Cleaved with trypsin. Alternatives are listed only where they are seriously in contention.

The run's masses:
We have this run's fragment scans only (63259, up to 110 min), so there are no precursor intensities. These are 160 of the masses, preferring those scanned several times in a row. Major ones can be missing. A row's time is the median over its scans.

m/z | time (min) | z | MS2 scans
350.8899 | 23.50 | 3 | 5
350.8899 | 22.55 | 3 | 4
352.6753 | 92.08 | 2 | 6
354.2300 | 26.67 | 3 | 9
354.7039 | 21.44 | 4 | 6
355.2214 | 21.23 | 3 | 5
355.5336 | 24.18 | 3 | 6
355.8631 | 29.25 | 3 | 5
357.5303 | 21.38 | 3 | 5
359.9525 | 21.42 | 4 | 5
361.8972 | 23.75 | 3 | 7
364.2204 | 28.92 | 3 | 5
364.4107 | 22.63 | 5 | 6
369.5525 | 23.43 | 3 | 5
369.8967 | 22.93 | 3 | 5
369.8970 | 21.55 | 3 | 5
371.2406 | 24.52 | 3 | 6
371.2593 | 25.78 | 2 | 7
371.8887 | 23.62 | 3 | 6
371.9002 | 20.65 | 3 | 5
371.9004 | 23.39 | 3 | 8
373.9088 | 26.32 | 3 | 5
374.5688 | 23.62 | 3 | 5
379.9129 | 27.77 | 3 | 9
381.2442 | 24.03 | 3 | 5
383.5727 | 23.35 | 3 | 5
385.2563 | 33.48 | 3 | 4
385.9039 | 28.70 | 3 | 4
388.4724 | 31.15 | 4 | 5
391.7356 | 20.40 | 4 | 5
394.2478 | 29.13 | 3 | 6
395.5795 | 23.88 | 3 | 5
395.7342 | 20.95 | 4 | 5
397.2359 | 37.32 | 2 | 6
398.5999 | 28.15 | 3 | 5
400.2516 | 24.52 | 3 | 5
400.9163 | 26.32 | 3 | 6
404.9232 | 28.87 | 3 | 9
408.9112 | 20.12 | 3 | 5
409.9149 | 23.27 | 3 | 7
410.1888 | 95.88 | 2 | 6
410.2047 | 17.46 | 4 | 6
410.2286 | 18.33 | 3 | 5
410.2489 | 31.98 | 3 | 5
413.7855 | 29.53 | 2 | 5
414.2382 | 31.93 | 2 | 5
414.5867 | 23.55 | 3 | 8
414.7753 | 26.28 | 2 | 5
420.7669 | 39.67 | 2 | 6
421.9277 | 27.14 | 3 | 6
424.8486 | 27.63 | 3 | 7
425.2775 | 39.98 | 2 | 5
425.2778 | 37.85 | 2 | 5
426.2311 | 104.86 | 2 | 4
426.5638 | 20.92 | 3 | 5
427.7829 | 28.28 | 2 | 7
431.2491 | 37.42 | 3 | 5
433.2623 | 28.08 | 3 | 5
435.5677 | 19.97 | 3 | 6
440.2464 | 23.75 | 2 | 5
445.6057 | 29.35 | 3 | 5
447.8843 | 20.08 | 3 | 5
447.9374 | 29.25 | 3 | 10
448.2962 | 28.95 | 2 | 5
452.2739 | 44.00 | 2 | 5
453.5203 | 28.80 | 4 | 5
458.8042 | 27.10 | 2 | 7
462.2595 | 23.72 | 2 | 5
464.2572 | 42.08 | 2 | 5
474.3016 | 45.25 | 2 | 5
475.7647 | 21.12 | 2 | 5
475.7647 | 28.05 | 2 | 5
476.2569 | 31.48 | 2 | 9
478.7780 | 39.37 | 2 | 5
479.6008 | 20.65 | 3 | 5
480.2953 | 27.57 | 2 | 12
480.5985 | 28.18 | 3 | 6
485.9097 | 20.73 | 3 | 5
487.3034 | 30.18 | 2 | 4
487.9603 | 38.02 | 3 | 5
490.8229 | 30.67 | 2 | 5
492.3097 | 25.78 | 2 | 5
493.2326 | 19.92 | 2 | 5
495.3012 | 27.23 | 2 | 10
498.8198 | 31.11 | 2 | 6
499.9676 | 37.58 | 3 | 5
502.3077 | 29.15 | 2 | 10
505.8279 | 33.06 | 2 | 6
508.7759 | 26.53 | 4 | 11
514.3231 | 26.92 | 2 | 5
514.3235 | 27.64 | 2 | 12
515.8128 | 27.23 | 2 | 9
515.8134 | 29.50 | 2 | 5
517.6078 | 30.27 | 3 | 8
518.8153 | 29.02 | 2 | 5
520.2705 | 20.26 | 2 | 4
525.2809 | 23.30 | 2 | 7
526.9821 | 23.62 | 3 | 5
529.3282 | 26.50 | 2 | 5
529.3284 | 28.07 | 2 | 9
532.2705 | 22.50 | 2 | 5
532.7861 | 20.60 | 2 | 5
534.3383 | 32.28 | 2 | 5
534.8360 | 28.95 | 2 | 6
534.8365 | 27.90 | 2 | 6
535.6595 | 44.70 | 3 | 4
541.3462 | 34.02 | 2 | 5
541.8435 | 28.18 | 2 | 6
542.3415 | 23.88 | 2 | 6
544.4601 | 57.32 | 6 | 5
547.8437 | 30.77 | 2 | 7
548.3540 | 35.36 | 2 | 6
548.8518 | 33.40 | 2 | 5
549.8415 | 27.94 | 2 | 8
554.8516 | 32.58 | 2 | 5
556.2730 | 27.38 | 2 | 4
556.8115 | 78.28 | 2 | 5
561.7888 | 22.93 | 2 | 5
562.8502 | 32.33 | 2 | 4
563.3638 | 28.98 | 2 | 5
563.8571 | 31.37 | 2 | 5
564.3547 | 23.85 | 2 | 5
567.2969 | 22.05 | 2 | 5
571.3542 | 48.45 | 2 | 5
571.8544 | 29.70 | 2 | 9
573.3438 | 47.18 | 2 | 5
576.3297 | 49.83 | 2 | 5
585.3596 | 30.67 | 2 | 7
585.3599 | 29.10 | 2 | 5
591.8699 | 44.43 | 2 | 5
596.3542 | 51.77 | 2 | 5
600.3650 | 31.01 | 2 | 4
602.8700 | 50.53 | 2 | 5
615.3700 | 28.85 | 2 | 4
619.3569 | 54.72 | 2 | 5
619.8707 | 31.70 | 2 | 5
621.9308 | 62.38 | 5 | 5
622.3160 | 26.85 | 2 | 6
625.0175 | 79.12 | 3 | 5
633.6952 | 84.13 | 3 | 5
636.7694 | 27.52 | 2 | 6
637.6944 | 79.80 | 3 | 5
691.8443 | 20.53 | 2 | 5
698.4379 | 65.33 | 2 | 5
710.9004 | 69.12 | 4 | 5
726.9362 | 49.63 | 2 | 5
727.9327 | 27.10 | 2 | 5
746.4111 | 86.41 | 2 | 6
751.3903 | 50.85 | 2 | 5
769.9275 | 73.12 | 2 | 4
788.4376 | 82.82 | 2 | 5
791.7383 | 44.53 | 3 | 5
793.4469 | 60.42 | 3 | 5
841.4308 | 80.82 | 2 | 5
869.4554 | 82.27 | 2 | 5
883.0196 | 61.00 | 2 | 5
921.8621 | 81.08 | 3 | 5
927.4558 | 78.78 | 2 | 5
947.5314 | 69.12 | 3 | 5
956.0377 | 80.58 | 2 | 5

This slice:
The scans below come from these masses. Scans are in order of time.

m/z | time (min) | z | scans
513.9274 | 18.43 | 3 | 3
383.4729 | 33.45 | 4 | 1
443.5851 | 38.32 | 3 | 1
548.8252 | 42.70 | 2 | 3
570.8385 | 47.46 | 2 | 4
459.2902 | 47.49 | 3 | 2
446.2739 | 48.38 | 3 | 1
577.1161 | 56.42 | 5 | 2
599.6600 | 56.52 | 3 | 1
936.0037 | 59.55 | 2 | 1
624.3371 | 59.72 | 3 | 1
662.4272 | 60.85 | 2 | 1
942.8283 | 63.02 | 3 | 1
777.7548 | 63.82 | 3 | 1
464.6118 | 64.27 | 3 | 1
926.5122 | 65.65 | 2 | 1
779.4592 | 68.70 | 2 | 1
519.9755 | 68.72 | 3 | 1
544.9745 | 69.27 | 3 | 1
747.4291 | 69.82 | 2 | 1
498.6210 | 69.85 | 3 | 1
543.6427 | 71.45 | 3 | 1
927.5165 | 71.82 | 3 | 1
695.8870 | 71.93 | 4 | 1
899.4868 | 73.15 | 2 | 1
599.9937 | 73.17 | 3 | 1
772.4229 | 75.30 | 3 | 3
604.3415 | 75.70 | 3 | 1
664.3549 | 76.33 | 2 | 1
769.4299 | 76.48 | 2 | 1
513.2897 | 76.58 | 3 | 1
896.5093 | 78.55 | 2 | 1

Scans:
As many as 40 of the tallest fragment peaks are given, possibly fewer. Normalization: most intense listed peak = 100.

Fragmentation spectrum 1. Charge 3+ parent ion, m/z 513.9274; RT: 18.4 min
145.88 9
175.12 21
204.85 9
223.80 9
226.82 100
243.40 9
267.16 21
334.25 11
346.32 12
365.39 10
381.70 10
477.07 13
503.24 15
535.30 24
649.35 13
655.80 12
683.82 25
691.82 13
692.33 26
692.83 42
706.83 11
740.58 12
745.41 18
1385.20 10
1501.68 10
Sequences that fit:
1. [+304.2071]-TENENDTTRR [very high]
Labelled peaks:
145.88 9 unassigned
175.12 21 y1
204.85 9 unassigned
223.80 9 unassigned
226.82 100 unassigned
243.40 9 unassigned
267.16 21 y4++
334.25 11 unassigned
346.32 12 unassigned
365.39 10 unassigned
381.70 10 y6++
477.07 13 unassigned
503.24 15 y8++
535.30 24 b2
649.35 13 b3
655.80 12 unassigned
683.82 25 unassigned
691.82 13 unassigned
692.33 26 unassigned
692.83 42 unassigned
706.83 11 unassigned
740.58 12 unassigned
745.41 18 unassigned
1385.20 10 unassigned
1501.68 10 unassigned

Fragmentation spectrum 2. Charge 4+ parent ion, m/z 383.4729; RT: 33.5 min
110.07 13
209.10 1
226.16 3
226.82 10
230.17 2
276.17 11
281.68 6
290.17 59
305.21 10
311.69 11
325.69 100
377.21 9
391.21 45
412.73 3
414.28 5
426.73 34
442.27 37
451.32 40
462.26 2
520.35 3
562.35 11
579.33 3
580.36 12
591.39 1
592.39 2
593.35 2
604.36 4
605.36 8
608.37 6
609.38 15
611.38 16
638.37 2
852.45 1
Sequences that fit:
1. [+304.2071]-HHAMAVEK[+304.2071] [very high]
Labelled peaks:
110.07 13 immonium H
209.10 1 int HA
226.16 3 y1++
226.82 10 unassigned
230.17 2 unassigned
276.17 11 unassigned
281.68 6 y2-H2O++
290.17 59 b2++
305.21 10 intact tag
311.69 11 unassigned
325.69 100 b3++
377.21 9 unassigned
391.21 45 b4++
412.73 3 unassigned
414.28 5 a1
426.73 34 b5++
442.27 37 b1
451.32 40 y1
462.26 2 unassigned
520.35 3 unassigned
562.35 11 y2-H2O
579.33 3 b2
580.36 12 y2
591.39 1 unassigned
592.39 2 unassigned
593.35 2 unassigned
604.36 4 unassigned
605.36 8 unassigned
608.37 6 unassigned
609.38 15 unassigned
611.38 16 unassigned
638.37 2 unassigned
852.45 1 b5

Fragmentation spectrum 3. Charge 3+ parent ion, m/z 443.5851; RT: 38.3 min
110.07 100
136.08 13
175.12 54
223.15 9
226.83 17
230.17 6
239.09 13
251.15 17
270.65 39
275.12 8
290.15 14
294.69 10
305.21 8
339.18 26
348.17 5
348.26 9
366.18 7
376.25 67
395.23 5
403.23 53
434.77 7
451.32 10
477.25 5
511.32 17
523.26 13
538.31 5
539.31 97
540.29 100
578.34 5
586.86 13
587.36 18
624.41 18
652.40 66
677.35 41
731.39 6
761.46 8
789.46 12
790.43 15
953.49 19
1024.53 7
Sequences that fit:
1. [+304.2071]-AYLHHLDR [very high]
Labelled peaks:
110.07 100 immonium H
136.08 13 immonium Y
175.12 54 y1
223.15 9 int LH-CO
226.83 17 unassigned
230.17 6 unassigned
239.09 13 unassigned
251.15 17 int LH
270.65 39 y4++
275.12 8 int HH
290.15 14 y2
294.69 10 unassigned
305.21 8 intact tag
339.18 26 y5++
348.17 5 unassigned
348.26 9 a1
366.18 7 int HLD
376.25 67 b1
395.23 5 b4++
403.23 53 y3
434.77 7 unassigned
451.32 10 unassigned
477.25 5 y7++
511.32 17 a2
523.26 13 y4-NH3
538.31 5 unassigned
539.31 97 b2
540.29 100 y4
578.34 5 unassigned
586.86 13 unassigned
587.36 18 unassigned
624.41 18 a3
652.40 66 b3
677.35 41 y5
731.39 6 unassigned
761.46 8 a4
789.46 12 b4
790.43 15 y6
953.49 19 y7
1024.53 7 unassigned

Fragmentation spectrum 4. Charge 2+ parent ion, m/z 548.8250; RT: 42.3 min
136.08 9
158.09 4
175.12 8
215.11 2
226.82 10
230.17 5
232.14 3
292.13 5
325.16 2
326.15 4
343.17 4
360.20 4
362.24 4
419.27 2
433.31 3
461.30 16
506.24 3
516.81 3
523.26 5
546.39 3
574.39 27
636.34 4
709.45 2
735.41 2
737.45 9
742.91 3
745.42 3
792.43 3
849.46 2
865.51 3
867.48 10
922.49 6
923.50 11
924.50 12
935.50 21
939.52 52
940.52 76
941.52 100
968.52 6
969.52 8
Sequences that fit:
1. [+304.2071]-GVIYQGR [very high]
Labelled peaks:
136.08 9 immonium Y
158.09 4 y1-NH3
175.12 8 y1
215.11 2 y2-NH3
226.82 10 unassigned
230.17 5 unassigned
232.14 3 y2
292.13 5 unassigned
325.16 2 unassigned
326.15 4 unassigned
343.17 4 y3-NH3
360.20 4 y3
362.24 4 b1
419.27 2 unassigned
433.31 3 a2
461.30 16 b2
506.24 3 y4-NH3
516.81 3 unassigned
523.26 5 y4
546.39 3 a3
574.39 27 b3
636.34 4 y5
709.45 2 a4
735.41 2 y6
737.45 9 b4
742.91 3 unassigned
745.42 3 unassigned
792.43 3 unassigned
849.46 2 unassigned
865.51 3 b5
867.48 10 unassigned
922.49 6 unassigned
923.50 11 unassigned
924.50 12 unassigned
935.50 21 unassigned
939.52 52 unassigned
940.52 76 unassigned
941.52 100 unassigned
968.52 6 unassigned
969.52 8 unassigned

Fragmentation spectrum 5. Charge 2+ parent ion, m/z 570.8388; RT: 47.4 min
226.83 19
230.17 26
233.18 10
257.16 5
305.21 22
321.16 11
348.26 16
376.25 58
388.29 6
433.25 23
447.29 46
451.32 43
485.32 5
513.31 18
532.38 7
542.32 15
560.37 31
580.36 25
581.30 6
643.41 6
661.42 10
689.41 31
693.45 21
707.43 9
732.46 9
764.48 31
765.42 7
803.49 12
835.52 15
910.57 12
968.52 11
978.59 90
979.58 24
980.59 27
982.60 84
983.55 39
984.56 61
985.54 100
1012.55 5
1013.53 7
Sequences that fit:
1. [+304.2071]-AAITAAYR [very high]
Labelled peaks:
226.83 19 unassigned
230.17 26 unassigned
233.18 10 unassigned
257.16 5 unassigned
305.21 22 intact tag
321.16 11 y2-NH3
348.26 16 a1
376.25 58 b1
388.29 6 unassigned
433.25 23 unassigned
447.29 46 b2
451.32 43 unassigned
485.32 5 unassigned
513.31 18 unassigned
532.38 7 a3
542.32 15 unassigned
560.37 31 b3
580.36 25 unassigned
581.30 6 y5
643.41 6 b4-H2O
661.42 10 b4
689.41 31 unassigned
693.45 21 unassigned
707.43 9 unassigned
732.46 9 b5
764.48 31 unassigned
765.42 7 y7
803.49 12 b6
835.52 15 unassigned
910.57 12 unassigned
968.52 11 unassigned
978.59 90 unassigned
979.58 24 unassigned
980.59 27 unassigned
982.60 84 unassigned
983.55 39 unassigned
984.56 61 unassigned
985.54 100 unassigned
1012.55 5 unassigned
1013.53 7 unassigned

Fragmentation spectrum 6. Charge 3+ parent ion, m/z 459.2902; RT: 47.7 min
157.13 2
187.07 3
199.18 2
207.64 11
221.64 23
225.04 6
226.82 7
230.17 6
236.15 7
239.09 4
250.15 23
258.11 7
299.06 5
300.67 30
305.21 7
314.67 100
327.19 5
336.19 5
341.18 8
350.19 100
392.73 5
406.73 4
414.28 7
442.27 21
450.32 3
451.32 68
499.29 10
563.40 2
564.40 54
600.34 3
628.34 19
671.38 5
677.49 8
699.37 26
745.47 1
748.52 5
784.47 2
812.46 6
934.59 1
Sequences that fit:
1. [+304.2071]-HGEALLK[+304.2071] [very high]
Labelled peaks:
157.13 2 unassigned
187.07 3 int GE
199.18 2 unassigned
207.64 11 unassigned
221.64 23 b1++
225.04 6 unassigned
226.82 7 unassigned
230.17 6 unassigned
236.15 7 unassigned
239.09 4 unassigned
250.15 23 b2++
258.11 7 int GEA
299.06 5 unassigned
300.67 30 unassigned
305.21 7 intact tag
314.67 100 b3++
327.19 5 unassigned
336.19 5 unassigned
341.18 8 b4-H2O++
350.19 100 b4++
392.73 5 unassigned
406.73 4 b5++
414.28 7 a1
442.27 21 b1
450.32 3 unassigned
451.32 68 y1
499.29 10 b2
563.40 2 unassigned
564.40 54 y2
600.34 3 a3
628.34 19 b3
671.38 5 a4
677.49 8 y3
699.37 26 b4
745.47 1 unassigned
748.52 5 y4
784.47 2 a5
812.46 6 b5
934.59 1 y6

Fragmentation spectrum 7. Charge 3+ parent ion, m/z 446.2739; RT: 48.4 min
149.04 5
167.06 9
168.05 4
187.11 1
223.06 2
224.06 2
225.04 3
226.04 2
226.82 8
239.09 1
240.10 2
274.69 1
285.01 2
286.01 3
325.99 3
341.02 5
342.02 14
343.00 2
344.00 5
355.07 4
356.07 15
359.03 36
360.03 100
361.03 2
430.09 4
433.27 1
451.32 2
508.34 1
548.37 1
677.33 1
Sequences that fit: unknown

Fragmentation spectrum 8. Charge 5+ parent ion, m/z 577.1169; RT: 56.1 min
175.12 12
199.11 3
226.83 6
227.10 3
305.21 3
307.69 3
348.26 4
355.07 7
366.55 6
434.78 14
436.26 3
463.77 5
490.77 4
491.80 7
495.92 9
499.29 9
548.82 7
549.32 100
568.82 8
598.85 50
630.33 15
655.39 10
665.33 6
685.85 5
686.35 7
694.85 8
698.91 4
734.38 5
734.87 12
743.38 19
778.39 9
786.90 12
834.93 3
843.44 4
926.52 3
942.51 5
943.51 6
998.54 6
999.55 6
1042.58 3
Sequences that fit:
1. [+304.2071]-MK[+304.2071]NDVISPEFDENGRPLRR [very high]
Labelled peaks:
175.12 12 y1
199.11 3 int PE-CO
226.83 6 unassigned
227.10 3 int PE
305.21 3 intact tag
307.69 3 unassigned
348.26 4 unassigned
355.07 7 unassigned
366.55 6 unassigned
434.78 14 b2++
436.26 3 b1
463.77 5 unassigned
490.77 4 y8-NH3++
491.80 7 b3++
495.92 9 y12+++
499.29 9 y8++
548.82 7 unassigned
549.32 100 b4++
568.82 8 unassigned
598.85 50 b5++
630.33 15 y10++
655.39 10 b6++
665.33 6 unassigned
685.85 5 y11-H2O++
686.35 7 y11-NH3++
694.85 8 y11++
698.91 4 b7++
734.38 5 y12-H2O++
734.87 12 y12-NH3++
743.38 19 y12++
778.39 9 y13-NH3++
786.90 12 y13++
834.93 3 y14-NH3++
843.44 4 y14++
926.52 3 unassigned
942.51 5 unassigned
943.51 6 unassigned
998.54 6 unassigned
999.55 6 unassigned
1042.58 3 unassigned

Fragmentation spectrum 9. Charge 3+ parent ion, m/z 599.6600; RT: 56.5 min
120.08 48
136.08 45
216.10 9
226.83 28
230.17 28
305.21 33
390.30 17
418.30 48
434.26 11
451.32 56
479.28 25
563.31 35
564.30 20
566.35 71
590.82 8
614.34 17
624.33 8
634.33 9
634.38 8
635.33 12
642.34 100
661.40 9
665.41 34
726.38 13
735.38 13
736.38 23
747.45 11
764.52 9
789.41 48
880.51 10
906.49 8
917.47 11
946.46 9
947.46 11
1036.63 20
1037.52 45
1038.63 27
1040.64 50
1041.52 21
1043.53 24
Sequences that fit:
1. [+304.2071]-SSYFQSQVDK[+304.2071] [very high]
Labelled peaks:
120.08 48 immonium F
136.08 45 immonium Y
216.10 9 int QS
226.83 28 unassigned
230.17 28 unassigned
305.21 33 intact tag
390.30 17 unassigned
418.30 48 unassigned
434.26 11 unassigned
451.32 56 y1
479.28 25 b2
563.31 35 unassigned
564.30 20 unassigned
566.35 71 y2
590.82 8 unassigned
614.34 17 a3
624.33 8 b3-H2O
634.33 9 unassigned
634.38 8 unassigned
635.33 12 unassigned
642.34 100 b3
661.40 9 unassigned
665.41 34 y3
726.38 13 unassigned
735.38 13 unassigned
736.38 23 unassigned
747.45 11 unassigned
764.52 9 unassigned
789.41 48 b4
880.51 10 y5
906.49 8 unassigned
917.47 11 b5
946.46 9 unassigned
947.46 11 unassigned
1036.63 20 unassigned
1037.52 45 unassigned
1038.63 27 unassigned
1040.64 50 unassigned
1041.52 21 unassigned
1043.53 24 unassigned

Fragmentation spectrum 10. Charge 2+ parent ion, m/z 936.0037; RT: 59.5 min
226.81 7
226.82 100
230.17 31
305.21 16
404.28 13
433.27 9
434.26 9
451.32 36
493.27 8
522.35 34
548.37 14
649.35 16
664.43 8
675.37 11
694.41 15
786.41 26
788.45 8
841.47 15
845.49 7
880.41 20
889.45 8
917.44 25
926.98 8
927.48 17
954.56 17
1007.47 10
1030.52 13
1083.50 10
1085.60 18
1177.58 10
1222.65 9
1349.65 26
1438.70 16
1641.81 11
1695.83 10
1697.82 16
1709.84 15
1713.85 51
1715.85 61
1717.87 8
Sequences that fit:
1. [+304.2071]-ENTHMLFGDAK[+304.2071] [very high]
Labelled peaks:
226.81 7 unassigned
226.82 100 unassigned
230.17 31 unassigned
305.21 16 intact tag
404.28 13 unassigned
433.27 9 unassigned
434.26 9 b1
451.32 36 y1
493.27 8 unassigned
522.35 34 y2
548.37 14 unassigned
649.35 16 b3
664.43 8 unassigned
675.37 11 unassigned
694.41 15 y4
786.41 26 b4
788.45 8 unassigned
841.47 15 y5
845.49 7 unassigned
880.41 20 unassigned
889.45 8 a5
917.44 25 b5
926.98 8 unassigned
927.48 17 prec-NH3++
954.56 17 y6
1007.47 10 unassigned
1030.52 13 b6
1083.50 10 unassigned
1085.60 18 y7
1177.58 10 unassigned
1222.65 9 y8
1349.65 26 b9
1438.70 16 unassigned
1641.81 11 unassigned
1695.83 10 unassigned
1697.82 16 unassigned
1709.84 15 unassigned
1713.85 51 unassigned
1715.85 61 unassigned
1717.87 8 unassigned

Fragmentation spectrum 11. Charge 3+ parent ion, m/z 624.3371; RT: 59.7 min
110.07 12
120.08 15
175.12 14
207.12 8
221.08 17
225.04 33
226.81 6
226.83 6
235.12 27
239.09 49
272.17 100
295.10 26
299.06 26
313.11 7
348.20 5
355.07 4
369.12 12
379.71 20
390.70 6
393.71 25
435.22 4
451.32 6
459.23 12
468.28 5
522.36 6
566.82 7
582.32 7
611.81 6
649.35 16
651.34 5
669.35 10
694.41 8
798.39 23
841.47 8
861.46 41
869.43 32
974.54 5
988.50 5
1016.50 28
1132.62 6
The same neutral mass as scan 10, at another charge and at about the same time. Recurring here: that scan's b3, y1, y2, y4 and y5.
Sequences that fit:
1. [+304.2071]-ENTHMLFGDAK[+304.2071] [very high]
Labelled peaks:
110.07 12 immonium H
120.08 15 immonium F
175.12 14 unassigned
207.12 8 unassigned
221.08 17 unassigned
225.04 33 unassigned
226.81 6 unassigned
226.83 6 unassigned
235.12 27 unassigned
239.09 49 unassigned
272.17 100 unassigned
295.10 26 unassigned
299.06 26 unassigned
313.11 7 unassigned
348.20 5 unassigned
355.07 4 unassigned
369.12 12 unassigned
379.71 20 unassigned
390.70 6 unassigned
393.71 25 b4++
435.22 4 unassigned
451.32 6 y1
459.23 12 b5++
468.28 5 unassigned
522.36 6 y2
566.82 7 unassigned
582.32 7 unassigned
611.81 6 unassigned
649.35 16 b3
651.34 5 unassigned
669.35 10 unassigned
694.41 8 y4
798.39 23 unassigned
841.47 8 y5
861.46 41 unassigned
869.43 32 unassigned
974.54 5 unassigned
988.50 5 unassigned
1016.50 28 unassigned
1132.62 6 unassigned

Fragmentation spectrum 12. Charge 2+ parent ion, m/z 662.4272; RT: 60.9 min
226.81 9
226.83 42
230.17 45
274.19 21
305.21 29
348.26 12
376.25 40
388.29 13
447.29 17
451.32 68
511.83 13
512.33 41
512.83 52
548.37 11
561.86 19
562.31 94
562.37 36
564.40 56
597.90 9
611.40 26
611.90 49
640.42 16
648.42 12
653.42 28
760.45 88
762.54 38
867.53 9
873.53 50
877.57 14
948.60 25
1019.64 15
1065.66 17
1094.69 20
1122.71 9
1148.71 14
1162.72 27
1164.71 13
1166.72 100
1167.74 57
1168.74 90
Sequences that fit:
1. [+304.2071]-AADVVLK[+304.2071] [very high]
Labelled peaks:
226.81 9 unassigned
226.83 42 unassigned
230.17 45 unassigned
274.19 21 unassigned
305.21 29 intact tag
348.26 12 a1
376.25 40 b1
388.29 13 unassigned
447.29 17 b2
451.32 68 y1
511.83 13 unassigned
512.33 41 unassigned
512.83 52 unassigned
548.37 11 unassigned
561.86 19 unassigned
562.31 94 b3
562.37 36 unassigned
564.40 56 y2
597.90 9 unassigned
611.40 26 unassigned
611.90 49 unassigned
640.42 16 unassigned
648.42 12 unassigned
653.42 28 prec-H2O++
760.45 88 b5
762.54 38 y4
867.53 9 unassigned
873.53 50 b6
877.57 14 y5
948.60 25 y6
1019.64 15 unassigned
1065.66 17 unassigned
1094.69 20 unassigned
1122.71 9 unassigned
1148.71 14 unassigned
1162.72 27 unassigned
1164.71 13 unassigned
1166.72 100 unassigned
1167.74 57 unassigned
1168.74 90 unassigned

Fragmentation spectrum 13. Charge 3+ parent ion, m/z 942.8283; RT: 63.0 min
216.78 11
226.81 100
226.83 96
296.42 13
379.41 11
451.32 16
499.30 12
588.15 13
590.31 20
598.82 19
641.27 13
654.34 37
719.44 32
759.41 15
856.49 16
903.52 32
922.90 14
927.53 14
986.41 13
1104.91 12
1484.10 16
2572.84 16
Sequences that fit:
1. [+304.2071]-QYFIAHDQPIYENPSPGNK[+304.2071] [high]
Labelled peaks:
216.78 11 unassigned
226.81 100 unassigned
226.83 96 unassigned
296.42 13 unassigned
379.41 11 unassigned
451.32 16 y1
499.30 12 unassigned
588.15 13 unassigned
590.31 20 b7++
598.82 19 unassigned
641.27 13 unassigned
654.34 37 b8++
719.44 32 y4
759.41 15 b10++
856.49 16 b4
903.52 32 y6
922.90 14 unassigned
927.53 14 b5
986.41 13 unassigned
1104.91 12 unassigned
1484.10 16 unassigned
2572.84 16 unassigned

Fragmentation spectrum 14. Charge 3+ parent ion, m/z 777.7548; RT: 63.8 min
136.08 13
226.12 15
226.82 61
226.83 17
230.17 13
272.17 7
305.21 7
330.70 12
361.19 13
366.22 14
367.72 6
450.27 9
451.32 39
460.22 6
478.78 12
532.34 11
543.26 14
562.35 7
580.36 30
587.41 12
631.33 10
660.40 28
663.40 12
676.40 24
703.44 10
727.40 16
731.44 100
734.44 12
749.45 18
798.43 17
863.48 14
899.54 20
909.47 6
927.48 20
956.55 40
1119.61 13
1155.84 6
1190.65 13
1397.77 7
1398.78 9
Sequences that fit:
1. [+304.2071]-LNQAPAGYATIEAM[+15.9949]EK[+304.2071] [very high]
Labelled peaks:
136.08 13 immonium Y
226.12 15 int PAG
226.82 61 unassigned
226.83 17 unassigned
230.17 13 unassigned
272.17 7 unassigned
305.21 7 intact tag
330.70 12 unassigned
361.19 13 unassigned
366.22 14 unassigned
367.72 6 unassigned
450.27 9 unassigned
451.32 39 y1
460.22 6 int PAGYA
478.78 12 unassigned
532.34 11 b2
543.26 14 unassigned
562.35 7 y2-H2O
580.36 30 y2
587.41 12 unassigned
631.33 10 unassigned
660.40 28 b3
663.40 12 y3-CH4SO
676.40 24 unassigned
703.44 10 a4
727.40 16 y3
731.44 100 b4
734.44 12 y4-CH4SO
749.45 18 unassigned
798.43 17 y4
863.48 14 y5-CH4SO
899.54 20 unassigned
909.47 6 y5-H2O
927.48 20 y5
956.55 40 b7
1119.61 13 b8
1155.84 6 unassigned
1190.65 13 b9
1397.77 7 unassigned
1398.78 9 unassigned

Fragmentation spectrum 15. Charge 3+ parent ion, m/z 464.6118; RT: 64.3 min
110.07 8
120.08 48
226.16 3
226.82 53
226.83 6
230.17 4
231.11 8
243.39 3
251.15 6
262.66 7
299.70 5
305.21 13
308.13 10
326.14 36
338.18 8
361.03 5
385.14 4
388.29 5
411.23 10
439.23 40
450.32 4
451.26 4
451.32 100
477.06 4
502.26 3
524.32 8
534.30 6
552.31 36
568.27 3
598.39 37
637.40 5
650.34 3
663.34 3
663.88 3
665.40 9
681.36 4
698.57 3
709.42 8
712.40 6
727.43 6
Sequences that fit:
1. TSHILIEFK[+304.2071] [very high]
Labelled peaks:
110.07 8 immonium H
120.08 48 immonium F
226.16 3 y1++
226.82 53 unassigned
226.83 6 unassigned
230.17 4 unassigned
231.11 8 unassigned
243.39 3 unassigned
251.15 6 int HI
262.66 7 unassigned
299.70 5 y2++
305.21 13 intact tag
308.13 10 b3-H2O
326.14 36 b3
338.18 8 int SHI
361.03 5 unassigned
385.14 4 unassigned
388.29 5 unassigned
411.23 10 a4
439.23 40 b4
450.32 4 unassigned
451.26 4 unassigned
451.32 100 y1
477.06 4 unassigned
502.26 3 unassigned
524.32 8 a5
534.30 6 b5-H2O
552.31 36 b5
568.27 3 unassigned
598.39 37 y2
637.40 5 a6
650.34 3 unassigned
663.34 3 unassigned
663.88 3 unassigned
665.40 9 b6
681.36 4 unassigned
698.57 3 unassigned
709.42 8 y3-H2O
712.40 6 unassigned
727.43 6 y3

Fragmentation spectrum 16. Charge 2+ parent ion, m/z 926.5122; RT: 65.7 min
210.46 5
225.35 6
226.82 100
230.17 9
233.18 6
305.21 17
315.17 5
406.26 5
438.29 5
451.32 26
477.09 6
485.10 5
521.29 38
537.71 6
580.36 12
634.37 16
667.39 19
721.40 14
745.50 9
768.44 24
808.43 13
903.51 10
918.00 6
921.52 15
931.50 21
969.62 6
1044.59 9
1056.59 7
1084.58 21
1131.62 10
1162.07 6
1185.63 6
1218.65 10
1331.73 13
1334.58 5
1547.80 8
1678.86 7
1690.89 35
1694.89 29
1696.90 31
Sequences that fit:
1. [+304.2071]-TN[+0.9840]LSSLYTSEK[+304.2071] [very high]
Labelled peaks:
210.46 5 unassigned
225.35 6 unassigned
226.82 100 unassigned
230.17 9 unassigned
233.18 6 unassigned
305.21 17 intact tag
315.17 5 unassigned
406.26 5 b1
438.29 5 unassigned
451.32 26 y1
477.09 6 unassigned
485.10 5 unassigned
521.29 38 b2
537.71 6 unassigned
580.36 12 y2
634.37 16 b3
667.39 19 y3
721.40 14 b4
745.50 9 unassigned
768.44 24 y4
808.43 13 b5
903.51 10 b6-H2O
918.00 6 prec-NH3++
921.52 15 b6
931.50 21 y5
969.62 6 unassigned
1044.59 9 y6
1056.59 7 a7
1084.58 21 b7
1131.62 10 y7
1162.07 6 unassigned
1185.63 6 b8
1218.65 10 y8
1331.73 13 y9
1334.58 5 unassigned
1547.80 8 unassigned
1678.86 7 unassigned
1690.89 35 unassigned
1694.89 29 unassigned
1696.90 31 unassigned

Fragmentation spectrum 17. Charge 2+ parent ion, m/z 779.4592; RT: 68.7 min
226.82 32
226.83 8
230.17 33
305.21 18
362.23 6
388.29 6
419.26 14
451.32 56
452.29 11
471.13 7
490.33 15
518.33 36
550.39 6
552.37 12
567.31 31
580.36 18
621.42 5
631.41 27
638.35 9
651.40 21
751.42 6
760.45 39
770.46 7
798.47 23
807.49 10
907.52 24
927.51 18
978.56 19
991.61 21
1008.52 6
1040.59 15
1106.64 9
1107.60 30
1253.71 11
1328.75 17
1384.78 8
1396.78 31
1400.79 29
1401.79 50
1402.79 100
Sequences that fit:
1. [+304.2071]-GGVIEFAEK[+304.2071] [very high]
Labelled peaks:
226.82 32 unassigned
226.83 8 unassigned
230.17 33 unassigned
305.21 18 intact tag
362.23 6 b1
388.29 6 unassigned
419.26 14 b2
451.32 56 y1
452.29 11 unassigned
471.13 7 unassigned
490.33 15 a3
518.33 36 b3
550.39 6 unassigned
552.37 12 unassigned
567.31 31 unassigned
580.36 18 y2
621.42 5 unassigned
631.41 27 b4
638.35 9 unassigned
651.40 21 y3
751.42 6 unassigned
760.45 39 b5
770.46 7 unassigned
798.47 23 y4
807.49 10 unassigned
907.52 24 b6
927.51 18 y5
978.56 19 b7
991.61 21 unassigned
1008.52 6 unassigned
1040.59 15 y6
1106.64 9 unassigned
1107.60 30 b8
1253.71 11 unassigned
1328.75 17 unassigned
1384.78 8 unassigned
1396.78 31 unassigned
1400.79 29 unassigned
1401.79 50 unassigned
1402.79 100 unassigned

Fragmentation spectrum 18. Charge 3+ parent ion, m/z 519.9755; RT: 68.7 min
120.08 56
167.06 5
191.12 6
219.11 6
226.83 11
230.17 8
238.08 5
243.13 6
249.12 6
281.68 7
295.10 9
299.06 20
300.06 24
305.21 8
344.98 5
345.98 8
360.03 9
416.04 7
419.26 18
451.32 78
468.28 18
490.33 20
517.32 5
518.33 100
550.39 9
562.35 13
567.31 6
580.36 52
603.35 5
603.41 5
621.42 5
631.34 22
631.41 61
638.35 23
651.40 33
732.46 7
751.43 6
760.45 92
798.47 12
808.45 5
Same neutral mass as scan 17, at another charge and at about the same time. Shared peaks include scan 17's b2, b3, b4, b5, y1, y2, y3 and y4.
Sequences that fit:
1. [+304.2071]-GGVIEFAEK[+304.2071] [very high]
Labelled peaks:
120.08 56 immonium F
167.06 5 unassigned
191.12 6 int FA-CO
219.11 6 int FA
226.83 11 unassigned
230.17 8 unassigned
238.08 5 unassigned
243.13 6 int IE
249.12 6 unassigned
281.68 7 y2-H2O++
295.10 9 unassigned
299.06 20 unassigned
300.06 24 unassigned
305.21 8 intact tag
344.98 5 unassigned
345.98 8 unassigned
360.03 9 unassigned
416.04 7 unassigned
419.26 18 b2
451.32 78 y1
468.28 18 unassigned
490.33 20 a3
517.32 5 unassigned
518.33 100 b3
550.39 9 unassigned
562.35 13 y2-H2O
567.31 6 unassigned
580.36 52 y2
603.35 5 unassigned
603.41 5 a4
621.42 5 unassigned
631.34 22 unassigned
631.41 61 b4
638.35 23 unassigned
651.40 33 y3
732.46 7 a5
751.43 6 unassigned
760.45 92 b5
798.47 12 y4
808.45 5 unassigned

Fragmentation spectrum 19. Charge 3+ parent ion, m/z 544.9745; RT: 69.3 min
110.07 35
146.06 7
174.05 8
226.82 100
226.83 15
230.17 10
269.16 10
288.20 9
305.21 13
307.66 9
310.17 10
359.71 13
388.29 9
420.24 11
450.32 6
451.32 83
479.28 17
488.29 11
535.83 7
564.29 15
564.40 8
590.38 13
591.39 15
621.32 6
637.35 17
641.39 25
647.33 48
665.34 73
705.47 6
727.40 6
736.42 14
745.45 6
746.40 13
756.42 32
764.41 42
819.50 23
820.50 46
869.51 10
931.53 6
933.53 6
Sequences that fit:
1. [+304.2071]-DSGTVLDW[+3.9949]K[+304.2071] [high]
Labelled peaks:
110.07 35 unassigned
146.06 7 unassigned
174.05 8 unassigned
226.82 100 unassigned
226.83 15 unassigned
230.17 10 unassigned
269.16 10 unassigned
288.20 9 unassigned
305.21 13 intact tag
307.66 9 unassigned
310.17 10 unassigned
359.71 13 unassigned
388.29 9 unassigned
420.24 11 b1
450.32 6 unassigned
451.32 83 y1
479.28 17 a2
488.29 11 unassigned
535.83 7 unassigned
564.29 15 b3
564.40 8 unassigned
590.38 13 unassigned
591.39 15 unassigned
621.32 6 unassigned
637.35 17 a4
641.39 25 y2
647.33 48 b4-H2O
665.34 73 b4
705.47 6 unassigned
727.40 6 unassigned
736.42 14 a5
745.45 6 unassigned
746.40 13 b5-H2O
756.42 32 y3
764.41 42 b5
819.50 23 unassigned
820.50 46 unassigned
869.51 10 y4
931.53 6 unassigned
933.53 6 unassigned

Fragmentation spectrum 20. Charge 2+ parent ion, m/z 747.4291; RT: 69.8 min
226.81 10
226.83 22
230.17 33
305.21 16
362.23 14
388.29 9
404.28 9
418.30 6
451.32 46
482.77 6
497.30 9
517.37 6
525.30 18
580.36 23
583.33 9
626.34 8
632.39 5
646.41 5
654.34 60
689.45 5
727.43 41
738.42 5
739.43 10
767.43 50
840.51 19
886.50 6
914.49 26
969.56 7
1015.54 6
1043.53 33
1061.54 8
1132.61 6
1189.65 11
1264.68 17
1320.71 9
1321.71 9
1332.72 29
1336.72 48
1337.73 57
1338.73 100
Sequences that fit:
1. [+304.2071]-GYEIFEK[+304.2071] [very high]
Labelled peaks:
226.81 10 unassigned
226.83 22 unassigned
230.17 33 unassigned
305.21 16 intact tag
362.23 14 b1
388.29 9 unassigned
404.28 9 unassigned
418.30 6 unassigned
451.32 46 y1
482.77 6 unassigned
497.30 9 a2
517.37 6 unassigned
525.30 18 b2
580.36 23 y2
583.33 9 unassigned
626.34 8 a3
632.39 5 unassigned
646.41 5 unassigned
654.34 60 b3
689.45 5 unassigned
727.43 41 y3
738.42 5 prec-H2O++
739.43 10 a4
767.43 50 b4
840.51 19 y4
886.50 6 a5
914.49 26 b5
969.56 7 y5
1015.54 6 a6
1043.53 33 b6
1061.54 8 unassigned
1132.61 6 y6
1189.65 11 unassigned
1264.68 17 unassigned
1320.71 9 unassigned
1321.71 9 unassigned
1332.72 29 unassigned
1336.72 48 unassigned
1337.73 57 unassigned
1338.73 100 unassigned

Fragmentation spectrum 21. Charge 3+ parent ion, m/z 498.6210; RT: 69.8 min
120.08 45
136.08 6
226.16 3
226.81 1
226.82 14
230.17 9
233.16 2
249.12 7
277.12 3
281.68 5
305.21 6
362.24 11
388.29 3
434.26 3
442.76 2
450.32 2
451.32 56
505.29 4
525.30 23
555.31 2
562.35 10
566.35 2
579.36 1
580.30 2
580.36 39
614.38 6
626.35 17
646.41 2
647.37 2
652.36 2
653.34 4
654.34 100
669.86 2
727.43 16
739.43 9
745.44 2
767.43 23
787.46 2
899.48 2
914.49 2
The same neutral mass as scan 20, at another charge and at about the same time. The peaks in common include scan 20's b1, b2, b3, b4, b5, y1, y2 and y3.
Sequences that fit:
1. [+304.2071]-GYEIFEK[+304.2071] [very high]
Labelled peaks:
120.08 45 immonium F
136.08 6 immonium Y
226.16 3 y1++
226.81 1 unassigned
226.82 14 unassigned
230.17 9 unassigned
233.16 2 unassigned
249.12 7 int FE-CO
277.12 3 int FE
281.68 5 y2-H2O++
305.21 6 intact tag
362.24 11 b1
388.29 3 unassigned
434.26 3 unassigned
442.76 2 unassigned
450.32 2 unassigned
451.32 56 y1
505.29 4 unassigned
525.30 23 b2
555.31 2 unassigned
562.35 10 y2-H2O
566.35 2 unassigned
579.36 1 unassigned
580.30 2 unassigned
580.36 39 y2
614.38 6 unassigned
626.35 17 a3
646.41 2 unassigned
647.37 2 unassigned
652.36 2 unassigned
653.34 4 unassigned
654.34 100 b3
669.86 2 unassigned
727.43 16 y3
739.43 9 a4
745.44 2 unassigned
767.43 23 b4
787.46 2 unassigned
899.48 2 unassigned
914.49 2 b5

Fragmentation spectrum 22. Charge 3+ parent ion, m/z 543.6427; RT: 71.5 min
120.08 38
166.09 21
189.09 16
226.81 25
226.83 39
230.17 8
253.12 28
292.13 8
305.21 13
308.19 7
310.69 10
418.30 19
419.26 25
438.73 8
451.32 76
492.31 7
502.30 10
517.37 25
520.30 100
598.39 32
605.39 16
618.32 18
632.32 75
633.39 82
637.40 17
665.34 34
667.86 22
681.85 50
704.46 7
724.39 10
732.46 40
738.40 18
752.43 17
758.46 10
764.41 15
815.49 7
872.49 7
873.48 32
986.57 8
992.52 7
Compared with scan 19, the neutral mass is about 4.00 Da lighter. Shared peaks include scan 19's b4, b5 and y1. Moved by the same mass: that scan's y2 to 637.40, y3 to 752.43.
Sequences that fit:
1. [+304.2071]-DSGTVLDWK[+304.2071] [very high]
Labelled peaks:
120.08 38 unassigned
166.09 21 unassigned
189.09 16 unassigned
226.81 25 unassigned
226.83 39 unassigned
230.17 8 unassigned
253.12 28 unassigned
292.13 8 unassigned
305.21 13 intact tag
308.19 7 unassigned
310.69 10 y2-NH3++
418.30 19 unassigned
419.26 25 unassigned
438.73 8 unassigned
451.32 76 y1
492.31 7 unassigned
502.30 10 unassigned
517.37 25 unassigned
520.30 100 unassigned
598.39 32 unassigned
605.39 16 unassigned
618.32 18 unassigned
632.32 75 unassigned
633.39 82 unassigned
637.40 17 y2
665.34 34 b4
667.86 22 unassigned
681.85 50 unassigned
704.46 7 unassigned
724.39 10 unassigned
732.46 40 unassigned
738.40 18 unassigned
752.43 17 y3
758.46 10 unassigned
764.41 15 b5
815.49 7 unassigned
872.49 7 unassigned
873.48 32 unassigned
986.57 8 unassigned
992.52 7 b7

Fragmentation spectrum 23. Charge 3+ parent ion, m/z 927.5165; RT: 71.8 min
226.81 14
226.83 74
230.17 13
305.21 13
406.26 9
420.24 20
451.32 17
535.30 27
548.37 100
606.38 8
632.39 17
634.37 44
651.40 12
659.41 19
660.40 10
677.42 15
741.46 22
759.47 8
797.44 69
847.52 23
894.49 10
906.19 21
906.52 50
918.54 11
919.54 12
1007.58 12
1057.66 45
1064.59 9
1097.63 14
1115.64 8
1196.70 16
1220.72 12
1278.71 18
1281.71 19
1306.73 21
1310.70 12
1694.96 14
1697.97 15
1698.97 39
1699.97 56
Sequences that fit:
1. [+304.2071]-DIVM[+15.9949]NETLENFK[+304.2071]AEAK[+304.2071] [high]
Labelled peaks:
226.81 14 unassigned
226.83 74 unassigned
230.17 13 unassigned
305.21 13 intact tag
406.26 9 unassigned
420.24 20 b1
451.32 17 y1
535.30 27 unassigned
548.37 100 unassigned
606.38 8 unassigned
632.39 17 b3
634.37 44 y3-NH3
651.40 12 y3
659.41 19 unassigned
660.40 10 unassigned
677.42 15 unassigned
741.46 22 unassigned
759.47 8 unassigned
797.44 69 unassigned
847.52 23 unassigned
894.49 10 unassigned
906.19 21 prec-CH4SO+++
906.52 50 prec-CH4SO+++ M+1
918.54 11 unassigned
919.54 12 unassigned
1007.58 12 unassigned
1057.66 45 unassigned
1064.59 9 unassigned
1097.63 14 unassigned
1115.64 8 unassigned
1196.70 16 unassigned
1220.72 12 unassigned
1278.71 18 unassigned
1281.71 19 unassigned
1306.73 21 unassigned
1310.70 12 unassigned
1694.96 14 unassigned
1697.97 15 unassigned
1698.97 39 unassigned
1699.97 56 unassigned
Probable second peptide in the scan: [+304.2071]-TEVYPIGIEPK[+304.2071] [z=2] - b2 535.30, y2 548.37, y3 677.42, b4 797.44, y5 847.52, b5 894.49, b6 1007.58, y7 1057.66, b7 1064.59, y8 1220.72, b9 1306.73

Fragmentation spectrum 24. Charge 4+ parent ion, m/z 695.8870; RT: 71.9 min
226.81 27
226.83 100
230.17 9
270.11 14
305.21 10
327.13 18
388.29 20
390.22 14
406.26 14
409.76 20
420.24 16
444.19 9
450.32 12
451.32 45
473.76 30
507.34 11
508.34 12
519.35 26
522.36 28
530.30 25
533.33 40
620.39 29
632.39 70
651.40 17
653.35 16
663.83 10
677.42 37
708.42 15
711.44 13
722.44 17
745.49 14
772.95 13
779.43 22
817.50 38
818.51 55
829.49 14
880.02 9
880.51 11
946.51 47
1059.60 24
Same neutral mass as scan 23, in a different charge state and at about the same time. The peaks in common include scan 23's b1, b3, y1 and y3.
Sequences that fit:
1. [+304.2071]-DIVM[+15.9949]NETLENFK[+304.2071]AEAK[+304.2071] [very high]
Labelled peaks:
226.81 27 unassigned
226.83 100 unassigned
230.17 9 unassigned
270.11 14 unassigned
305.21 10 intact tag
327.13 18 unassigned
388.29 20 unassigned
390.22 14 unassigned
406.26 14 unassigned
409.76 20 unassigned
420.24 16 b1
444.19 9 unassigned
450.32 12 unassigned
451.32 45 y1
473.76 30 unassigned
507.34 11 unassigned
508.34 12 unassigned
519.35 26 unassigned
522.36 28 y2
530.30 25 unassigned
533.33 40 b2
620.39 29 unassigned
632.39 70 b3
651.40 17 y3
653.35 16 unassigned
663.83 10 unassigned
677.42 37 unassigned
708.42 15 y7++
711.44 13 unassigned
722.44 17 y4
745.49 14 unassigned
772.95 13 y8++
779.43 22 b4
817.50 38 unassigned
818.51 55 unassigned
829.49 14 y9++
880.02 9 y10++
880.51 11 unassigned
946.51 47 unassigned
1059.60 24 unassigned

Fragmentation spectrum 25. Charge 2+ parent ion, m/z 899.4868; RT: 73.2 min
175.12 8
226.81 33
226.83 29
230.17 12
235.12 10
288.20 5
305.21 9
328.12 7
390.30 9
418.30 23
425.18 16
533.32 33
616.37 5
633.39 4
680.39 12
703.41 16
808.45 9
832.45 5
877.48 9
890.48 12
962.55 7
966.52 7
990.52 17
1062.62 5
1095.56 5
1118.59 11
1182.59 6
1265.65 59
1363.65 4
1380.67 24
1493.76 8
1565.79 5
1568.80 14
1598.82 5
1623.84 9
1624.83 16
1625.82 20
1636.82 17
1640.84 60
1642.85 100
Sequences that fit:
1. [+304.2071]-LDFQGTESLNTLR [very high]
Labelled peaks:
175.12 8 y1
226.81 33 unassigned
226.83 29 unassigned
230.17 12 unassigned
235.12 10 unassigned
288.20 5 y2
305.21 9 intact tag
328.12 7 unassigned
390.30 9 a1
418.30 23 b1
425.18 16 unassigned
533.32 33 b2
616.37 5 y5
633.39 4 unassigned
680.39 12 b3
703.41 16 y6
808.45 9 b4
832.45 5 y7
877.48 9 unassigned
890.48 12 prec-H2O++
962.55 7 unassigned
966.52 7 b6
990.52 17 y9
1062.62 5 unassigned
1095.56 5 b7
1118.59 11 y10
1182.59 6 b8
1265.65 59 y11
1363.65 4 y12-NH3
1380.67 24 y12
1493.76 8 b11-NH3
1565.79 5 unassigned
1568.80 14 unassigned
1598.82 5 unassigned
1623.84 9 b12
1624.83 16 unassigned
1625.82 20 unassigned
1636.82 17 unassigned
1640.84 60 unassigned
1642.85 100 unassigned

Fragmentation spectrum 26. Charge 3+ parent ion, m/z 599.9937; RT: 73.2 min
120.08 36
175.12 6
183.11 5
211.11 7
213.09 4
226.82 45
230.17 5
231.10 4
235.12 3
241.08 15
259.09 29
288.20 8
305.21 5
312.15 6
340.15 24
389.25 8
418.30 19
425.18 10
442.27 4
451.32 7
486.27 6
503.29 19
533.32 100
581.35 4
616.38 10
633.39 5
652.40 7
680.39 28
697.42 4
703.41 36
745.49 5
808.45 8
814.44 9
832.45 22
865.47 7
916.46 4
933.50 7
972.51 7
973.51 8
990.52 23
Same neutral mass as scan 25, in a different charge state and at about the same time. Shared peaks include that scan's b3, b4, y1, y2, y5, y6, y7 and y9.
Sequences that fit:
1. [+304.2071]-LDFQGTESLNTLR [very high]
Labelled peaks:
120.08 36 immonium F
175.12 6 y1
183.11 5 unassigned
211.11 7 unassigned
213.09 4 int TE-H2O
226.82 45 unassigned
230.17 5 unassigned
231.10 4 int TE
235.12 3 unassigned
241.08 15 unassigned
259.09 29 unassigned
288.20 8 y2
305.21 5 intact tag
312.15 6 unassigned
340.15 24 unassigned
389.25 8 y3
418.30 19 b1
425.18 10 unassigned
442.27 4 unassigned
451.32 7 unassigned
486.27 6 y4-NH3
503.29 19 y4
533.32 100 b2
581.35 4 unassigned
616.38 10 y5
633.39 5 unassigned
652.40 7 a3
680.39 28 b3
697.42 4 unassigned
703.41 36 y6
745.49 5 unassigned
808.45 8 b4
814.44 9 y7-H2O
832.45 22 y7
865.47 7 b5
916.46 4 unassigned
933.50 7 y8
972.51 7 y9-H2O
973.51 8 y9-H2O M+1
990.52 23 y9

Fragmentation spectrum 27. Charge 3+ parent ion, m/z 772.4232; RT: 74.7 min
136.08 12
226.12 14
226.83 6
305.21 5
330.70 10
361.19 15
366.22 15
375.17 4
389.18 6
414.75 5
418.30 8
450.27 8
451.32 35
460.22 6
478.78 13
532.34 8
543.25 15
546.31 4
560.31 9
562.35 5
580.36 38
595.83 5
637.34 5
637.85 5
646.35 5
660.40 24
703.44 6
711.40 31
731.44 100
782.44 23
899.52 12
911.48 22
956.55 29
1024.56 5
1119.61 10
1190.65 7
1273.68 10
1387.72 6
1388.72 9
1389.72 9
Against scan 14, the neutral mass is about 15.99 Da lighter. Shared peaks include scan 14's b2, b3, b4, b7, b8, b9, y1 and y2. Shifted by that mass: that scan's y3 to 711.40, y4 to 782.44, y5 to 911.48.
Sequences that fit:
1. [+304.2071]-LNQAPAGYATIEAMEK[+304.2071] [very high]
Labelled peaks:
136.08 12 immonium Y
226.12 14 int PAG
226.83 6 unassigned
305.21 5 intact tag
330.70 10 unassigned
361.19 15 unassigned
366.22 15 unassigned
375.17 4 unassigned
389.18 6 int PAGY
414.75 5 unassigned
418.30 8 b1
450.27 8 unassigned
451.32 35 y1
460.22 6 int PAGYA
478.78 13 unassigned
532.34 8 b2
543.25 15 unassigned
546.31 4 unassigned
560.31 9 unassigned
562.35 5 y2-H2O
580.36 38 y2
595.83 5 unassigned
637.34 5 unassigned
637.85 5 unassigned
646.35 5 unassigned
660.40 24 b3
703.44 6 a4
711.40 31 y3
731.44 100 b4
782.44 23 y4
899.52 12 b6
911.48 22 y5
956.55 29 b7
1024.56 5 y6
1119.61 10 b8
1190.65 7 b9
1273.68 10 b10-H2O
1387.72 6 unassigned
1388.72 9 unassigned
1389.72 9 unassigned

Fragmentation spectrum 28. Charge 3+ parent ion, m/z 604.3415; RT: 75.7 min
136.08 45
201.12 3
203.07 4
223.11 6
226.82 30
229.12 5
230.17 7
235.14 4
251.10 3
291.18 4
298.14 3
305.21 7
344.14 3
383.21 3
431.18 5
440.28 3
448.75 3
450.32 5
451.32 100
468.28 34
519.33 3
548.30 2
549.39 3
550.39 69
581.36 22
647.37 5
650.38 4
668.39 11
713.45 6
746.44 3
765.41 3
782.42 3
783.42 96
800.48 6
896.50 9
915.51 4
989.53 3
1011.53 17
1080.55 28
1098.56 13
Sequences that fit:
1. [+304.2071]-YISDIDSYVK[+304.2071] [very high]
Labelled peaks:
136.08 45 immonium Y
201.12 3 int IS
203.07 4 int SD
223.11 6 int SY-CO
226.82 30 unassigned
229.12 5 int DI
230.17 7 unassigned
235.14 4 unassigned
251.10 3 int SY
291.18 4 unassigned
298.14 3 unassigned
305.21 7 intact tag
344.14 3 int DID
383.21 3 unassigned
431.18 5 int SDID
440.28 3 a1
448.75 3 unassigned
450.32 5 unassigned
451.32 100 y1
468.28 34 b1
519.33 3 unassigned
548.30 2 unassigned
549.39 3 unassigned
550.39 69 y2
581.36 22 b2
647.37 5 unassigned
650.38 4 b3-H2O
668.39 11 b3
713.45 6 y3
746.44 3 unassigned
765.41 3 b4-H2O
782.42 3 unassigned
783.42 96 b4
800.48 6 y4
896.50 9 b5
915.51 4 y5
989.53 3 unassigned
1011.53 17 b6
1080.55 28 b7-H2O
1098.56 13 b7

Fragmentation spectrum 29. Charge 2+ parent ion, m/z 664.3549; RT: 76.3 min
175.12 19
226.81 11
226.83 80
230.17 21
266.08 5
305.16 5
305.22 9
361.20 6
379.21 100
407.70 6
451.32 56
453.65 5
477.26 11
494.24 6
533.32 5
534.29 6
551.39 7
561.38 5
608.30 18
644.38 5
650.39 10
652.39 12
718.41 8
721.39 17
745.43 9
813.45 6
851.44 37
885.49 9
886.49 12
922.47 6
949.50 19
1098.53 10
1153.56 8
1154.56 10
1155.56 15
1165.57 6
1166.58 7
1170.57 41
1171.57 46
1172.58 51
Sequences that fit:
1. [+304.2071]-GDMLLDGFR [high]
Labelled peaks:
175.12 19 y1
226.81 11 unassigned
226.83 80 unassigned
230.17 21 unassigned
266.08 5 unassigned
305.16 5 y2-NH3
305.22 9 intact tag
361.20 6 y3-H2O
379.21 100 y3
407.70 6 unassigned
451.32 56 unassigned
453.65 5 unassigned
477.26 11 b2
494.24 6 y4
533.32 5 unassigned
534.29 6 unassigned
551.39 7 unassigned
561.38 5 unassigned
608.30 18 b3
644.38 5 unassigned
650.39 10 unassigned
652.39 12 unassigned
718.41 8 unassigned
721.39 17 b4
745.43 9 unassigned
813.45 6 unassigned
851.44 37 y7
885.49 9 unassigned
886.49 12 unassigned
922.47 6 unassigned
949.50 19 b6
1098.53 10 unassigned
1153.56 8 unassigned
1154.56 10 unassigned
1155.56 15 unassigned
1165.57 6 unassigned
1166.58 7 unassigned
1170.57 41 unassigned
1171.57 46 unassigned
1172.58 51 unassigned

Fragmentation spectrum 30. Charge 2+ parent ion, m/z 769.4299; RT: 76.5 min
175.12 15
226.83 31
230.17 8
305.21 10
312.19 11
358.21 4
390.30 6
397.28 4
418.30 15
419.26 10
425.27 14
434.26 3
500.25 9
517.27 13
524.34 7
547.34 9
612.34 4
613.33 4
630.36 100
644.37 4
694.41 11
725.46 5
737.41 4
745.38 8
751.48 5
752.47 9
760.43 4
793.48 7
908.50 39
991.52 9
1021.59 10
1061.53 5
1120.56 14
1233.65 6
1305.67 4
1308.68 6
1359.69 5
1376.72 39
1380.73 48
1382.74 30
Sequences that fit:
1. [+304.2071]-LEFVDLPASSR [very high]
Labelled peaks:
175.12 15 y1
226.83 31 unassigned
230.17 8 unassigned
305.21 10 intact tag
312.19 11 unassigned
358.21 4 unassigned
390.30 6 a1
397.28 4 unassigned
418.30 15 b1
419.26 10 unassigned
425.27 14 unassigned
434.26 3 unassigned
500.25 9 y5-NH3
517.27 13 y5
524.34 7 unassigned
547.34 9 b2
612.34 4 y6-H2O
613.33 4 y6-NH3
630.36 100 y6
644.37 4 unassigned
694.41 11 b3
725.46 5 unassigned
737.41 4 unassigned
745.38 8 y7
751.48 5 unassigned
752.47 9 unassigned
760.43 4 prec-H2O++
793.48 7 b4
908.50 39 b5
991.52 9 y9
1021.59 10 b6
1061.53 5 unassigned
1120.56 14 y10
1233.65 6 unassigned
1305.67 4 unassigned
1308.68 6 unassigned
1359.69 5 unassigned
1376.72 39 unassigned
1380.73 48 unassigned
1382.74 30 unassigned

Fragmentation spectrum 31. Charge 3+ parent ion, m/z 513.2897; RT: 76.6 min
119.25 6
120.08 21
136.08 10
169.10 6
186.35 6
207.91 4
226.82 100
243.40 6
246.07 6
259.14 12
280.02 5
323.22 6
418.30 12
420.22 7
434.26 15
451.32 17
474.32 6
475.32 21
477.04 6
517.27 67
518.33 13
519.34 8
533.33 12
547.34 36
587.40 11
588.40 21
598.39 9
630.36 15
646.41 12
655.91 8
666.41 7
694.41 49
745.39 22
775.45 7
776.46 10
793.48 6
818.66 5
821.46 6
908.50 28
Same neutral mass as scan 30, in a different charge state and at about the same time. Recurring here: scan 30's b1, b2, b3, b4, b5, y5, y6 and y7.
Sequences that fit:
1. [+304.2071]-LEFVDLPASSR [very high]
Labelled peaks:
119.25 6 unassigned
120.08 21 immonium F
136.08 10 unassigned
169.10 6 int PA
186.35 6 unassigned
207.91 4 unassigned
226.82 100 unassigned
243.40 6 unassigned
246.07 6 unassigned
259.14 12 y5++
280.02 5 unassigned
323.22 6 unassigned
418.30 12 b1
420.22 7 y4
434.26 15 unassigned
451.32 17 unassigned
474.32 6 unassigned
475.32 21 unassigned
477.04 6 unassigned
517.27 67 y5
518.33 13 unassigned
519.34 8 a2
533.33 12 unassigned
547.34 36 b2
587.40 11 unassigned
588.40 21 unassigned
598.39 9 unassigned
630.36 15 y6
646.41 12 unassigned
655.91 8 unassigned
666.41 7 a3
694.41 49 b3
745.39 22 y7
775.45 7 unassigned
776.46 10 unassigned
793.48 6 b4
818.66 5 unassigned
821.46 6 unassigned
908.50 28 b5

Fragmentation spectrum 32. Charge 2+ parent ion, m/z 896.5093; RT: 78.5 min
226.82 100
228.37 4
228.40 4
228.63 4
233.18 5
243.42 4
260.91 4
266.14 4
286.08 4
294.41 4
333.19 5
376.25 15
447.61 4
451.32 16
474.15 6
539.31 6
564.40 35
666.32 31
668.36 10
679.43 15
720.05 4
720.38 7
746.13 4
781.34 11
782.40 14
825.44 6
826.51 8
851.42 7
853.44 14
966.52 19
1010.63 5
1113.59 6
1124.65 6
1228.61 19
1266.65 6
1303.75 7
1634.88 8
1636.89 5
Sequences that fit:
1. [+304.2071]-AYENALFN[+0.9840]LK[+304.2071] [very high]
Labelled peaks:
226.82 100 unassigned
228.37 4 unassigned
228.40 4 unassigned
228.63 4 unassigned
233.18 5 unassigned
243.42 4 unassigned
260.91 4 unassigned
266.14 4 unassigned
286.08 4 unassigned
294.41 4 unassigned
333.19 5 unassigned
376.25 15 b1
447.61 4 unassigned
451.32 16 y1
474.15 6 unassigned
539.31 6 b2
564.40 35 y2
666.32 31 unassigned
668.36 10 b3
679.43 15 y3
720.05 4 unassigned
720.38 7 unassigned
746.13 4 unassigned
781.34 11 unassigned
782.40 14 b4
825.44 6 a5
826.51 8 unassigned
851.42 7 unassigned
853.44 14 b5
966.52 19 b6
1010.63 5 unassigned
1113.59 6 b7
1124.65 6 y7
1228.61 19 b8
1266.65 6 unassigned
1303.75 7 unassigned
1634.88 8 unassigned
1636.89 5 unassigned

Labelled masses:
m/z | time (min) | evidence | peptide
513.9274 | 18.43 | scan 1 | [+304.2071]-TENENDTTRR
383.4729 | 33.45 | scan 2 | [+304.2071]-HHAMAVEK[+304.2071]
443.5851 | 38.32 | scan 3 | [+304.2071]-AYLHHLDR
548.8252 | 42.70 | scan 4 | [+304.2071]-GVIYQGR
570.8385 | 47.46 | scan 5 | [+304.2071]-AAITAAYR
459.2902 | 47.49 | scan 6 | [+304.2071]-HGEALLK[+304.2071]
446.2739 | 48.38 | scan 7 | unlabelled
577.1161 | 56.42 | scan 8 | [+304.2071]-MK[+304.2071]NDVISPEFDENGRPLRR
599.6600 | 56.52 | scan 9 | [+304.2071]-SSYFQSQVDK[+304.2071]
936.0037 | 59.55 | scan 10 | [+304.2071]-ENTHMLFGDAK[+304.2071]
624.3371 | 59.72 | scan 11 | [+304.2071]-ENTHMLFGDAK[+304.2071]
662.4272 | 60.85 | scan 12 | [+304.2071]-AADVVLK[+304.2071]
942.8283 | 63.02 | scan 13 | [+304.2071]-QYFIAHDQPIYENPSPGNK[+304.2071]
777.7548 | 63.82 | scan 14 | [+304.2071]-LNQAPAGYATIEAM[+15.9949]EK[+304.2071]
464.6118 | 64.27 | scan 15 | TSHILIEFK[+304.2071]
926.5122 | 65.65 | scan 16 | [+304.2071]-TN[+0.9840]LSSLYTSEK[+304.2071]
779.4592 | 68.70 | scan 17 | [+304.2071]-GGVIEFAEK[+304.2071]
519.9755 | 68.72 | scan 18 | [+304.2071]-GGVIEFAEK[+304.2071]
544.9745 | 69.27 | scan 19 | [+304.2071]-DSGTVLDW[+3.9949]K[+304.2071]
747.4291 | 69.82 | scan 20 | [+304.2071]-GYEIFEK[+304.2071]
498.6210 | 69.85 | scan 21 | [+304.2071]-GYEIFEK[+304.2071]
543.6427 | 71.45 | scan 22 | [+304.2071]-DSGTVLDWK[+304.2071]
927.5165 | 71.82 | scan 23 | [+304.2071]-DIVM[+15.9949]NETLENFK[+304.2071]AEAK[+304.2071]
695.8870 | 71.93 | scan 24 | [+304.2071]-DIVM[+15.9949]NETLENFK[+304.2071]AEAK[+304.2071]
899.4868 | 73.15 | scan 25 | [+304.2071]-LDFQGTESLNTLR
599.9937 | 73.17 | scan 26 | [+304.2071]-LDFQGTESLNTLR
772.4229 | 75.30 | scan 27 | [+304.2071]-LNQAPAGYATIEAMEK[+304.2071]
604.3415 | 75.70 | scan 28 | [+304.2071]-YISDIDSYVK[+304.2071]
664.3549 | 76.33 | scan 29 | [+304.2071]-GDMLLDGFR
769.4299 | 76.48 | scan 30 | [+304.2071]-LEFVDLPASSR
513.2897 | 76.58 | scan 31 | [+304.2071]-LEFVDLPASSR
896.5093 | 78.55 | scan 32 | [+304.2071]-AYENALFN[+0.9840]LK[+304.2071]